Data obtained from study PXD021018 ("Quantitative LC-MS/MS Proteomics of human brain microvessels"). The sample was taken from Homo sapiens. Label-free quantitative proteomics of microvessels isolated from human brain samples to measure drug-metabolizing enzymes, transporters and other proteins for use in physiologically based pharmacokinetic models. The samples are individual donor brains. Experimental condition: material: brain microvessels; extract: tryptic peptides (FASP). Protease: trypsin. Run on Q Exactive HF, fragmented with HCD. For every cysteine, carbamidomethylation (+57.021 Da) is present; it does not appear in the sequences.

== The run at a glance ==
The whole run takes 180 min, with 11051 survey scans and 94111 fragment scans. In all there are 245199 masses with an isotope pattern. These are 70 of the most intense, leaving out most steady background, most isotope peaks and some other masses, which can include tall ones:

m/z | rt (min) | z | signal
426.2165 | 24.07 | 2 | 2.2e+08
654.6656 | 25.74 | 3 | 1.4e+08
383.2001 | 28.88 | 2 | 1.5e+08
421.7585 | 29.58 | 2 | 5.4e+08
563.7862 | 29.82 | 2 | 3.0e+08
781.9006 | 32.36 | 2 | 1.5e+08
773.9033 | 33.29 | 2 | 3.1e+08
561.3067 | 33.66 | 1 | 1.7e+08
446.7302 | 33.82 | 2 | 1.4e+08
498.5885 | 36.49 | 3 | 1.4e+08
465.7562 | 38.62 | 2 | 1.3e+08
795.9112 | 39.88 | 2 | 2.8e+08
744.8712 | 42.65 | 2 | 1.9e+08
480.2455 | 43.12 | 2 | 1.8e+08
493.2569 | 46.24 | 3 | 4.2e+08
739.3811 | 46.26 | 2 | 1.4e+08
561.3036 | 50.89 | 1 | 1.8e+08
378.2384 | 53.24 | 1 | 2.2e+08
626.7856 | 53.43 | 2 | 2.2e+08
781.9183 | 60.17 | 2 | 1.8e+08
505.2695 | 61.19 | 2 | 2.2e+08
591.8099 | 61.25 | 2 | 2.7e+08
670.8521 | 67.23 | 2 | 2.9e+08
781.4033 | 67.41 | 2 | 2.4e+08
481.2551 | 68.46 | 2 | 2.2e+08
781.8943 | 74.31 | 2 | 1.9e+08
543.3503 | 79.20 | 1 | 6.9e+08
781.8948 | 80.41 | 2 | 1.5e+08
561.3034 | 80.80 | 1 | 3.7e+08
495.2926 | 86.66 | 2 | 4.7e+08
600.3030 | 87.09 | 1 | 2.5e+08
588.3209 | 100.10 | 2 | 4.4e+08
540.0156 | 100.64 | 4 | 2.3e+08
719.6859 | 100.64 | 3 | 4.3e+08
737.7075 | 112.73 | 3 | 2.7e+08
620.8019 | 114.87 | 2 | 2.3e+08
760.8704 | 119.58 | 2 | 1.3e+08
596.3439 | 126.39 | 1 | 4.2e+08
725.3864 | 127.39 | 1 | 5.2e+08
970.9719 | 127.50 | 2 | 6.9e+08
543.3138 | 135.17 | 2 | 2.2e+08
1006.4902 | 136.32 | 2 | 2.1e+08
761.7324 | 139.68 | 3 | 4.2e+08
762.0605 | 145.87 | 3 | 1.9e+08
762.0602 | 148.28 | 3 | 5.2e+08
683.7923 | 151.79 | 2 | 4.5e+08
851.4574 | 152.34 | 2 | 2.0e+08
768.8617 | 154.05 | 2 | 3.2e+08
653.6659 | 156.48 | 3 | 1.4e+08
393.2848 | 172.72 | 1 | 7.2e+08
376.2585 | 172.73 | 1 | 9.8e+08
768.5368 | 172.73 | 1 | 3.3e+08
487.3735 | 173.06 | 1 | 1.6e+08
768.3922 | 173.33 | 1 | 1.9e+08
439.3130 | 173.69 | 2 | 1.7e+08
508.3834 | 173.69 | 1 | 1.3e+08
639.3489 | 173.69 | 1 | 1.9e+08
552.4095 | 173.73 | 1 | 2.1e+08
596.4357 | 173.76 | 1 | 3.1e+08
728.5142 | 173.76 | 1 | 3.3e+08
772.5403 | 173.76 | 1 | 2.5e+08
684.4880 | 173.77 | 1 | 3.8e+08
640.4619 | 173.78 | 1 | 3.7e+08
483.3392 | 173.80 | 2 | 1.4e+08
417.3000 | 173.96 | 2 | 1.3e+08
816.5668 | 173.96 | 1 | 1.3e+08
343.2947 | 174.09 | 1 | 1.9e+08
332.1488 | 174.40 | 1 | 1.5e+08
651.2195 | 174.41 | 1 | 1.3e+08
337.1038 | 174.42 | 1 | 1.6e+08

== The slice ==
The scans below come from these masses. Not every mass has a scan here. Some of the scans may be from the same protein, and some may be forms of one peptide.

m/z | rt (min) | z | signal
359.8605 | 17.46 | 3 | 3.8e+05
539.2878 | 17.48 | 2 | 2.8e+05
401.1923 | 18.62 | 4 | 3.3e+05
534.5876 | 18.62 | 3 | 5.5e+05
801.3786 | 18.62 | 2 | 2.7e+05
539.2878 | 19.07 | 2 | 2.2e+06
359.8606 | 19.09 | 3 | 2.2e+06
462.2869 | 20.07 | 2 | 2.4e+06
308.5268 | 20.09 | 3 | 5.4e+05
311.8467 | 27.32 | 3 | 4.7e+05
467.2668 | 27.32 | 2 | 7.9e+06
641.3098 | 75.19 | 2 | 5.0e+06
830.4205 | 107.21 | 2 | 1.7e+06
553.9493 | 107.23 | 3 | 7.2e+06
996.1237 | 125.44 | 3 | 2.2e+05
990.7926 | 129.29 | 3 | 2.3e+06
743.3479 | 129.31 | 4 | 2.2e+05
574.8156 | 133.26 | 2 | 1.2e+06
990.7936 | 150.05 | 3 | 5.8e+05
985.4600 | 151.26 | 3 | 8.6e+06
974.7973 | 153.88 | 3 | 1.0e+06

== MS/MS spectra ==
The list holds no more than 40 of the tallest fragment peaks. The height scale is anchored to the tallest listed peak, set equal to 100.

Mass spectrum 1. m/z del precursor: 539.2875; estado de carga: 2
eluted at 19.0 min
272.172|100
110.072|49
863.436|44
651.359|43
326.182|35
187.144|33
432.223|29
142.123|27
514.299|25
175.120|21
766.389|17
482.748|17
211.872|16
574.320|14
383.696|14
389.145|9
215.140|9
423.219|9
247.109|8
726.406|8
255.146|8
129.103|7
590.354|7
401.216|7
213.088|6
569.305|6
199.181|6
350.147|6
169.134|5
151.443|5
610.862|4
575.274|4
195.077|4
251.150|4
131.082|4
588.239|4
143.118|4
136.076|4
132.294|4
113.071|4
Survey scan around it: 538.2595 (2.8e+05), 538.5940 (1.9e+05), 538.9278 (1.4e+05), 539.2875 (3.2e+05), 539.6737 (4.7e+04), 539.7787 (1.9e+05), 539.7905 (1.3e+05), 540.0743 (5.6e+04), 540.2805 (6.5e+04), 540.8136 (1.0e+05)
Possible identities: {"ITPDHLEPR": "99%"}
Fragment annotation: imm(H) = 110.072, y1 = 175.120, a2 = 187.144, int PD = 213.088, b2 = 215.140, int HL = 251.150, y2-NH3 = 255.146, y2 = 272.172, y5^2+ = 326.182, int PDH = 350.147, y6^2+ = 383.696, y3 = 401.216, y7-H2O^2+ = 423.219, y7^2+ = 432.223, y8^2+ = 482.748, y4 = 514.299, y5 = 651.359, y6 = 766.389, y7 = 863.436

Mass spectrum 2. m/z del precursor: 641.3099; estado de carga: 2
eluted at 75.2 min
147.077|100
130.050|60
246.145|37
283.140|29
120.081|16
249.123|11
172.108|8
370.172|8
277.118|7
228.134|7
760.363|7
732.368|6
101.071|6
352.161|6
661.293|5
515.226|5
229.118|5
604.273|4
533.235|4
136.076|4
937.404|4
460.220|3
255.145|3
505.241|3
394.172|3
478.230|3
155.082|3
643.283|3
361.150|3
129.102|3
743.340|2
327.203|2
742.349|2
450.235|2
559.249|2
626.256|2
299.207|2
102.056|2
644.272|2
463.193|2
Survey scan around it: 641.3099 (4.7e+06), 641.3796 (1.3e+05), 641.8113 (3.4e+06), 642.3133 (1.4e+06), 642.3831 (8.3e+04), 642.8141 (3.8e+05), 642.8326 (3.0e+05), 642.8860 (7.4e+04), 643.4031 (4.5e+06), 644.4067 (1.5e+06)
Possible identities: {"FEPGQSYAGVVQ": "80%"}
Fragment annotation: imm(Q) = 101.071, imm(E) = 102.056, imm(F) = 120.081, y1-NH3 = 130.050, imm(Y) = 136.076, y1 = 147.077, int PG = 155.082, y2-H2O = 228.134, y2-NH3 = 229.118, y2 = 246.145, a2 = 249.123, b2 = 277.118, int PGQ = 283.140, y3-H2O = 327.203, int PGQS = 370.172, int PGQSY = 533.235, b5 = 559.249, int PGQSYA = 604.273, b9 = 937.404

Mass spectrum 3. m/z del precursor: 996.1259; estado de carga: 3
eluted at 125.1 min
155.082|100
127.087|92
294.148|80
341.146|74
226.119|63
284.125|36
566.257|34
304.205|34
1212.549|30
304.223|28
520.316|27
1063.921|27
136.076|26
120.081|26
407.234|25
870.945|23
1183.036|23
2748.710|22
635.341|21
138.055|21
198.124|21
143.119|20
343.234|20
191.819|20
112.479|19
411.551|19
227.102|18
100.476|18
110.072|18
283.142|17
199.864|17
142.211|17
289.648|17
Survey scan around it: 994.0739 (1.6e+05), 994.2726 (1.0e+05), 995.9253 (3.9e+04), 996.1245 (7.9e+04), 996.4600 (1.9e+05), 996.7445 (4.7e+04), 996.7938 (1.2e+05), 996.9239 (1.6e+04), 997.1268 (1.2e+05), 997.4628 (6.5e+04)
Possible identities: {"GPEGPQGPP[+15.9949]GHQGPP[+15.9949]GP[+15.9949]DECEILDIIM[+15.9949]K": "15%", "GPEGPQGPP[+15.9949]GHQGP[+15.9949]P[+15.9949]GPDECEILDIIM[+15.9949]K": "15%"}
Fragment annotation (top candidate): imm(H) = 110.072, a2 = 127.087, b2 = 155.082, int PQ-CO = 198.124, int PQ = 226.119, int PE = 227.102, int GPQ = 283.142, b3 = 284.125, y2 = 294.148, b4 = 341.146, y3-CH4SO = 343.234, y3 = 407.234, y4 = 520.316, b6 = 566.257, y5 = 635.341, b13 = 1212.549

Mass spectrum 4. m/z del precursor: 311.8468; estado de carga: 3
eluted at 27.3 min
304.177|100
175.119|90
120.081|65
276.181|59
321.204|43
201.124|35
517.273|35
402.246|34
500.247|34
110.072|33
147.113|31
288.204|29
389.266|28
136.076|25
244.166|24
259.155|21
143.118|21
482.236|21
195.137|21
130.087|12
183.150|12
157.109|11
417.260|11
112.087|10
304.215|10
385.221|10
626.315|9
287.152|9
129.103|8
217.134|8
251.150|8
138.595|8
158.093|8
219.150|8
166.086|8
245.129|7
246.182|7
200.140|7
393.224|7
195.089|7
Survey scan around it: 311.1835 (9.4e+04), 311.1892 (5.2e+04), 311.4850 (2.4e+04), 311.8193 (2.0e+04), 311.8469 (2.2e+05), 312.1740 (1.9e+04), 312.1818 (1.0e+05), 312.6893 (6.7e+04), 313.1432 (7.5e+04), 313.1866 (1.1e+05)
Possible identities: {"RFIDNLR": "99%"}
Fragment annotation: imm(R-NH3) = 112.087, imm(F) = 120.081, y1-H2O = 157.109, y1-NH3 = 158.093, y1 = 175.119, a2 = 276.181, b2-NH3 = 287.152, y2 = 288.204, b2 = 304.177, y3-NH3 = 385.221, a3 = 389.266, y3 = 402.246, b3 = 417.260, y4-NH3 = 500.247, y4 = 517.273

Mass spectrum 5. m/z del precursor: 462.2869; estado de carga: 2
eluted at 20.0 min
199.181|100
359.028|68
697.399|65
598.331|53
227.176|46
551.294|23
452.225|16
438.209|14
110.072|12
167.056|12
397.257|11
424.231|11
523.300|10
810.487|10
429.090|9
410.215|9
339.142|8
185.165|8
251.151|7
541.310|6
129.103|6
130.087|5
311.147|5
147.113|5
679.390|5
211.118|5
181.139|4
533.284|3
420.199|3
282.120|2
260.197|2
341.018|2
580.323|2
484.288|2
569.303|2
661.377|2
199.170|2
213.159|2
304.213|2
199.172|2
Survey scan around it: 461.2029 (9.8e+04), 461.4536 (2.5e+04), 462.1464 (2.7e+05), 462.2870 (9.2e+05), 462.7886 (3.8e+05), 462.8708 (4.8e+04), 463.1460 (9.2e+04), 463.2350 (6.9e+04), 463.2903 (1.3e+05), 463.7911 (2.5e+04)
Possible identities: {"LLVGGSHLK": "99%"}
Fragment annotation: imm(H) = 110.072, y1-H2O = 129.103, y1-NH3 = 130.087, y1 = 147.113, int LV-CO = 185.165, a2 = 199.181, int LV = 213.159, b2 = 227.176, int HL = 251.151, y2 = 260.197, int GSH = 282.120, int GGSH = 339.142, y3 = 397.257, y4 = 484.288, y5-H2O = 523.300, y5 = 541.310, y6-H2O = 580.323, y6 = 598.331, y7-H2O = 679.390, y7 = 697.399, y8 = 810.487

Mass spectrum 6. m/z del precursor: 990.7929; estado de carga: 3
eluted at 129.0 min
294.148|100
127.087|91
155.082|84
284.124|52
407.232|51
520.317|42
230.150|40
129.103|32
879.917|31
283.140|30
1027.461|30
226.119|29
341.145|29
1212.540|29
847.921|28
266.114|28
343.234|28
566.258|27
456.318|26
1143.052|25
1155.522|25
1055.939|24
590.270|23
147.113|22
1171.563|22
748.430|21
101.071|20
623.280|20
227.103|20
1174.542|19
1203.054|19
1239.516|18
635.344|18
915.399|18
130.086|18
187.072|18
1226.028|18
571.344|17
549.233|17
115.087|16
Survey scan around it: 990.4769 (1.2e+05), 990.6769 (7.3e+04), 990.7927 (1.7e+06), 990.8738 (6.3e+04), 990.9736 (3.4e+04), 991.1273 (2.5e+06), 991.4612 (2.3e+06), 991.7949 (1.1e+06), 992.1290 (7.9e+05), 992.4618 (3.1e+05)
Possible identities: {"GPEGPQGPP[+15.9949]GHQGPP[+15.9949]GPDECEILDIIM[+15.9949]K": "60%"}
Fragment annotation: imm(Q) = 101.071, a2 = 127.087, y1-H2O = 129.103, y1-NH3 = 130.086, y1 = 147.113, b2 = 155.082, int EG = 187.072, int PQ = 226.119, int PE = 227.103, y2-CH4SO = 230.150, b3-H2O = 266.114, int GPQ = 283.140, b3 = 284.124, y2 = 294.148, b4 = 341.145, y3-CH4SO = 343.234, y3 = 407.232, y4-CH4SO = 456.318, y4 = 520.317, b6-NH3 = 549.233, b6 = 566.258, y5-CH4SO = 571.344, int PP[+15.9949]GHQG = 590.270, b7 = 623.280, y5 = 635.344, y6 = 748.430, y15-CH4SO^2+ = 847.921, y15^2+ = 879.917, b11 = 1027.461, b12 = 1155.522, y21^2+ = 1174.542, y22^2+ = 1203.054, b13 = 1212.540, b24^2+ = 1226.028

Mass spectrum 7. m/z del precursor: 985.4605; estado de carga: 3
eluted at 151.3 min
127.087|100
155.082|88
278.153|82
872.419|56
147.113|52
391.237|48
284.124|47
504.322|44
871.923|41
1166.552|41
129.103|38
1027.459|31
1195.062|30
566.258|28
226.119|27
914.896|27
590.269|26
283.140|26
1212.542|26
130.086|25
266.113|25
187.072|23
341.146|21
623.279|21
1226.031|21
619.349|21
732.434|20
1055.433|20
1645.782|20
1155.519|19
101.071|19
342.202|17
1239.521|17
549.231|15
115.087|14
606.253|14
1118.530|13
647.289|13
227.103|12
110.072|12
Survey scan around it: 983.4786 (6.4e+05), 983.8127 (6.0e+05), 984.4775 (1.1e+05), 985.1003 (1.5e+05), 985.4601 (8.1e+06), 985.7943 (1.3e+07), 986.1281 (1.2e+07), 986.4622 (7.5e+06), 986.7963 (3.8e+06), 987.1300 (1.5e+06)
Possible identities: {"GPEGPQGPP[+15.9949]GHQGPP[+15.9949]GPDECEILDIIMK": "65%"}
Fragment annotation: imm(Q) = 101.071, imm(H) = 110.072, a2 = 127.087, y1-H2O = 129.103, y1-NH3 = 130.086, y1 = 147.113, b2 = 155.082, int EG = 187.072, int PQ = 226.119, int PE = 227.103, b3-H2O = 266.113, y2 = 278.153, int GPQ = 283.140, b3 = 284.124, b4 = 341.146, int ILD = 342.202, y3 = 391.237, y4 = 504.322, b6-NH3 = 549.231, b6 = 566.258, int PP[+15.9949]GHQG = 590.269, b7-NH3 = 606.253, y5 = 619.349, b7 = 623.279, y6 = 732.434, y15^2+ = 871.923, y15^2+ isotope = 872.419, b11 = 1027.459, b21^2+ = 1055.433, b12 = 1155.519, y21^2+ = 1166.552, y22^2+ = 1195.062, b13 = 1212.542, b24^2+ = 1226.031, y14 = 1645.782

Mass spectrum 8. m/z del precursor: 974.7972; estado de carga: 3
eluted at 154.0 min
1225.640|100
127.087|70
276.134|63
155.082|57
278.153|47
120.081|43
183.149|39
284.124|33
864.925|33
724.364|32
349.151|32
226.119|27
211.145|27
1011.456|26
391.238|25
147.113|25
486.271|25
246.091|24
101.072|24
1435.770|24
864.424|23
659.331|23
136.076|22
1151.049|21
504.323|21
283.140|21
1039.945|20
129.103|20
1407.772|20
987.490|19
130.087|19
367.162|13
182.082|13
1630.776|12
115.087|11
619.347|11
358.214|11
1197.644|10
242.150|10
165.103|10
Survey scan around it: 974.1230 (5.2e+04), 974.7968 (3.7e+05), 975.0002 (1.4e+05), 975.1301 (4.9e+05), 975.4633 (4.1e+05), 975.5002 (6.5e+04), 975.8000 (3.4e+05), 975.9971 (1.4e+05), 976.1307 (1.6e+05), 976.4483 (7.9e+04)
Possible identities: {"GPEGPQGPPGHQGPPGPDECEILDIIMK": "90%"}
Fragment annotation: imm(Q) = 101.072, a2 = 127.087, y1-H2O = 129.103, y1-NH3 = 130.087, y1 = 147.113, b2 = 155.082, y2 = 278.153, int GPQ = 283.140, b3 = 284.124, int IIM = 358.214, int PGPD = 367.162, y3 = 391.238, y4 = 504.323, y5 = 619.347, b11 = 1011.456

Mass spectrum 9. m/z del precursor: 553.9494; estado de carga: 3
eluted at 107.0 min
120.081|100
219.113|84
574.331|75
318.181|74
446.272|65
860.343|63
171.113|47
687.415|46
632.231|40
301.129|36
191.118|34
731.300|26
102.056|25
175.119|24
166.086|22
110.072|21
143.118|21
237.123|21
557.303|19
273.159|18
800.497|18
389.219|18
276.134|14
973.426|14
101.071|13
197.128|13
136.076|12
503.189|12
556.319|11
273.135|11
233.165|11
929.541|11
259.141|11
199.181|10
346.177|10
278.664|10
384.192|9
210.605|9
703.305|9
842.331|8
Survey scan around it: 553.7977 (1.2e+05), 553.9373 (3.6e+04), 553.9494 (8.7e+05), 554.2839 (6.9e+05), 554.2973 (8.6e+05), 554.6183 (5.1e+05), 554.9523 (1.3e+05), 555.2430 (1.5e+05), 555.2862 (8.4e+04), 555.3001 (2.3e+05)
Possible identities: {"HYSDEVEIIQGLTR": "99%"}
Fragment annotation: imm(Q) = 101.071, imm(E) = 102.056, imm(H) = 110.072, imm(Y) = 136.076, int GL-CO = 143.118, int GL = 171.113, y1 = 175.119, y2-NH3 = 259.141, a2 = 273.135, y5-H2O^2+ = 278.664, b2 = 301.129, y4 = 446.272, b4 = 503.189, y5-H2O = 556.319, y5-NH3 = 557.303, y5 = 574.331, b5 = 632.231, y6 = 687.415, a6 = 703.305, b6 = 731.300, y7 = 800.497, b7-H2O = 842.331, b7 = 860.343, y8 = 929.541, b8 = 973.426

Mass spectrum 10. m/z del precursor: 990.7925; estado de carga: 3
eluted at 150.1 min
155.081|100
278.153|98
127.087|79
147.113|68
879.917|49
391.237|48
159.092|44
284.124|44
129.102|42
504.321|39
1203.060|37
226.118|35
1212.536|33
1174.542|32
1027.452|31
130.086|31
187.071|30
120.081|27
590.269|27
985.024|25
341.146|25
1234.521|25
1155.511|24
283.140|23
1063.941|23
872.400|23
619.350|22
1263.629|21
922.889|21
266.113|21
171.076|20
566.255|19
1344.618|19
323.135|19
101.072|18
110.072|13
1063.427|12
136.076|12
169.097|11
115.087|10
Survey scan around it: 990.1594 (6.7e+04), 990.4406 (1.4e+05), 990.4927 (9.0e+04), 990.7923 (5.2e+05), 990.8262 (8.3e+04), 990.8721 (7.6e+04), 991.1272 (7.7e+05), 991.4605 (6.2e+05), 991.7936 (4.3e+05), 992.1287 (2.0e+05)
Possible identities: {"GPEGPQGPP[+15.9949]GHQGP[+15.9949]P[+15.9949]GPDECEILDIIMK": "35%", "GPEGPQGPP[+15.9949]GHQGPP[+15.9949]GP[+15.9949]DECEILDIIMK": "35%"}
Fragment annotation (top candidate): imm(Q) = 101.072, imm(H) = 110.072, a2 = 127.087, y1-H2O = 129.102, y1-NH3 = 130.086, y1 = 147.113, b2 = 155.081, int P[+15.9949]G = 171.076, int EG = 187.071, int PQ = 226.118, b3-H2O = 266.113, y2 = 278.153, int GPQ = 283.140, b3 = 284.124, b4-H2O = 323.135, b4 = 341.146, y3 = 391.237, y4 = 504.321, b6 = 566.255, int PP[+15.9949]GHQG = 590.269, y5 = 619.350, y15^2+ = 879.917, b11 = 1027.452, b21^2+ = 1063.427, b12 = 1155.511, y21^2+ = 1174.542, y22^2+ = 1203.060, b13 = 1212.536, y10 = 1263.629

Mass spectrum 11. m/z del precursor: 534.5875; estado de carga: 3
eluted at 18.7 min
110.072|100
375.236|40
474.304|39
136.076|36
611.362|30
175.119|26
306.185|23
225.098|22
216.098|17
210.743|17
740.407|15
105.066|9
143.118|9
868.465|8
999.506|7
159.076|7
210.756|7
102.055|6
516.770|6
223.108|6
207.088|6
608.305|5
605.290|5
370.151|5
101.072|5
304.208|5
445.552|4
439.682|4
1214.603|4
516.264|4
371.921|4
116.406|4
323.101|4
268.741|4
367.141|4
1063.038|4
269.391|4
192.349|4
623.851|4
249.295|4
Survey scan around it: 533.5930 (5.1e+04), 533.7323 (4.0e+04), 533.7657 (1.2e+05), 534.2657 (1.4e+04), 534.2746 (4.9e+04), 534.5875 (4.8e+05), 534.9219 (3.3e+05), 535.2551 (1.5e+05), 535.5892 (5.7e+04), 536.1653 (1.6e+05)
Possible identities: {"YSHSQMQEHVSLR": "99%"}
Fragment annotation: imm(Q) = 101.072, imm(E) = 102.055, imm(H) = 110.072, imm(Y) = 136.076, y1 = 175.119, int SH-H2O = 207.088, int SQ = 216.098, a2 = 223.108, int SH = 225.098, y5^2+ = 306.185, b3-H2O = 370.151, y3 = 375.236, y4 = 474.304, y5 = 611.362, y6 = 740.407, y7 = 868.465, y8 = 999.506, y10 = 1214.603

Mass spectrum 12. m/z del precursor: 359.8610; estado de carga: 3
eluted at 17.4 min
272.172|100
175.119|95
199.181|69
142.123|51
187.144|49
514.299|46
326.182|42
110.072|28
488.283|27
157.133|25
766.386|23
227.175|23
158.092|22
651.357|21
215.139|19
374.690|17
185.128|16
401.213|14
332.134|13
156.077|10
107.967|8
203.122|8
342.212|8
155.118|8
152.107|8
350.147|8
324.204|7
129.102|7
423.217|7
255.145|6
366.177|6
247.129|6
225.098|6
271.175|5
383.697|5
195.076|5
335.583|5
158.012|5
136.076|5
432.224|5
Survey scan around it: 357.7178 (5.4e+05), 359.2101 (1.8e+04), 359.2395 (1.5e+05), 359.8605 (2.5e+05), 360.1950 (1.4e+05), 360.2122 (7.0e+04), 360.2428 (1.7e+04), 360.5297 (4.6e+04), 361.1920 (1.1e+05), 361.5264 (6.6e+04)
The same neutral mass as scan 1, at another charge, but 2 min earlier. The peaks in common include that scan's y2, y3, y4, y5, y5^2+, y6, y6^2+ and y7^2+.
Possible identities: {"ITPDHLEPR": "99%"}
Fragment annotation: imm(H) = 110.072, y1-NH3 = 158.092, y1 = 175.119, a2 = 187.144, b2 = 215.139, y2-NH3 = 255.145, y2 = 272.172, y5^2+ = 326.182, int PDH = 350.147, int DHL = 366.177, y6-H2O^2+ = 374.690, y6^2+ = 383.697, y3 = 401.213, y7-H2O^2+ = 423.217, y7^2+ = 432.224, y4 = 514.299, y5 = 651.357, y6 = 766.386

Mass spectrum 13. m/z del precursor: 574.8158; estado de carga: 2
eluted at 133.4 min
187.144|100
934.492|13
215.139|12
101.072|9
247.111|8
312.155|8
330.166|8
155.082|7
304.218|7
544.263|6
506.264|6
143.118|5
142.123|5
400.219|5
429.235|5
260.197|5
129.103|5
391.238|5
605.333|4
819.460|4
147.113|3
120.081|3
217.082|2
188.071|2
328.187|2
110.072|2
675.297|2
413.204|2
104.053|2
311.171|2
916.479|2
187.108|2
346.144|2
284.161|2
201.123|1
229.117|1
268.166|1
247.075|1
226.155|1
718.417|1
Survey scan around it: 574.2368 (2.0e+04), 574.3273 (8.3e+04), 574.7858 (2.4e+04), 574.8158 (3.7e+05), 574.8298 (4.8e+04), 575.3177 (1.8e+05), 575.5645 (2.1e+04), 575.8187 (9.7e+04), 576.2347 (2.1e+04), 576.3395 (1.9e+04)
Possible identities: {"TIDTIVDMIK": "99%"}
Fragment annotation: imm(M) = 104.053, y1-H2O = 129.103, y1 = 147.113, a2 = 187.144, int ID-CO = 201.123, b2 = 215.139, int DT = 217.082, int ID = 229.117, int DM = 247.075, y2 = 260.197, b3-H2O = 312.155, int IVD = 328.187, b3 = 330.166, int VDM = 346.144, y3 = 391.238, b4-H2O = 413.204, int DTIV = 429.235, y4 = 506.264, y5 = 605.333, y6 = 718.417, y7 = 819.460, y8-H2O = 916.479, y8 = 934.492

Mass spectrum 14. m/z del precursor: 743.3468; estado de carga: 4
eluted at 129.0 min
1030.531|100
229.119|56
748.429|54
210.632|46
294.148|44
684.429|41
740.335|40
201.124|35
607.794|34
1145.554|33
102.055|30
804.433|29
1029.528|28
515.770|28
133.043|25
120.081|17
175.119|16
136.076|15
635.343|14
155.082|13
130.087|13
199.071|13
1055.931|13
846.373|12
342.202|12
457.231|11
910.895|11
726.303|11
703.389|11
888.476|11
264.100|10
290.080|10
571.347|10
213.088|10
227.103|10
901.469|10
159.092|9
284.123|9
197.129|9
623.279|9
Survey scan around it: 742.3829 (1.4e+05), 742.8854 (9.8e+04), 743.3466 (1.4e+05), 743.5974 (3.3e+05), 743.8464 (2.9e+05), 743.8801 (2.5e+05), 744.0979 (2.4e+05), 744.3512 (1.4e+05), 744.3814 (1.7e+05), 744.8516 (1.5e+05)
Possible identities: {"GPEGPQGPP[+15.9949]GHQGPP[+15.9949]GPDECEILDIIM[+15.9949]K": "30%"}
Fragment annotation: imm(E) = 102.055, y1-NH3 = 130.087, imm(C(cam)) = 133.043, b2 = 155.082, b3 = 284.123, y2 = 294.148, int ILD = 342.202, y5-CH4SO = 571.347, b7 = 623.279, y5 = 635.343, y6-CH4SO = 684.429, b16^2+ = 740.335, y6 = 748.429, b18^2+ = 846.373, b19^2+ = 910.895

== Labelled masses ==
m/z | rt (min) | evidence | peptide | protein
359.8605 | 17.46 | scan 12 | ITPDHLEPR | COL6A1
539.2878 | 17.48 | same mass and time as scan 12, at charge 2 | ITPDHLEPR | COL6A1
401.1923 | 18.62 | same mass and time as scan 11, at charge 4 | YSHSQMQEHVSLR | COL6A1
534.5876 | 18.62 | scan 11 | YSHSQMQEHVSLR | COL6A1
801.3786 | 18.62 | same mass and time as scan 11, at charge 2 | YSHSQMQEHVSLR | COL6A1
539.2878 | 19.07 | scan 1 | ITPDHLEPR | COL6A1
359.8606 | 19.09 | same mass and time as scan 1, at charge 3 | ITPDHLEPR | COL6A1
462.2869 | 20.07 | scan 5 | LLVGGSHLK | COL6A1
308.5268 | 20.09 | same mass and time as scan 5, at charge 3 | LLVGGSHLK | COL6A1
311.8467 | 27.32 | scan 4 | RFIDNLR | COL6A1
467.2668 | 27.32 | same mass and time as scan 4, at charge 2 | RFIDNLR | COL6A1
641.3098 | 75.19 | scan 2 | FEPGQSYAGVVQ (uncertain) | COL6A1, if the peptide is right
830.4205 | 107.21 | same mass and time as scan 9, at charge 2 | HYSDEVEIIQGLTR | COL6A1
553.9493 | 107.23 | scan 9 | HYSDEVEIIQGLTR | COL6A1
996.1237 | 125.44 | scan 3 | GPEGPQGPP[+15.9949]GHQGPP[+15.9949]GP[+15.9949]DECEILDIIM[+15.9949]K (only a guess) | COL6A1, if the peptide is right
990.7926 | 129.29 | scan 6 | GPEGPQGPP[+15.9949]GHQGPP[+15.9949]GPDECEILDIIM[+15.9949]K (uncertain) | COL6A1, if the peptide is right
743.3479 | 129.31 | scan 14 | GPEGPQGPP[+15.9949]GHQGPP[+15.9949]GPDECEILDIIM[+15.9949]K (only a guess) | COL6A1, if the peptide is right
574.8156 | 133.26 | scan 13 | TIDTIVDMIK | COL6A1
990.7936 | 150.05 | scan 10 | GPEGPQGPP[+15.9949]GHQGP[+15.9949]P[+15.9949]GPDECEILDIIMK (only a guess) | COL6A1, if the peptide is right
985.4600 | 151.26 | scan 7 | GPEGPQGPP[+15.9949]GHQGPP[+15.9949]GPDECEILDIIMK (uncertain) | COL6A1, if the peptide is right
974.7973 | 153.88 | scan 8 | GPEGPQGPPGHQGPPGPDECEILDIIMK | COL6A1

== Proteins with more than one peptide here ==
- Scans 1, 4, 5, 8, 9, 11, 12 and 13: 7 peptides of Collagen alpha-1(VI) chain (COL6A1, P12109). These scans cover residues 68-74, 92-105, 140-148, 191-199, 231-240, 575-602 and 665-677 of its 1028 residues. Scans 2, 3, 6, 7, 10 and 14 may belong here too.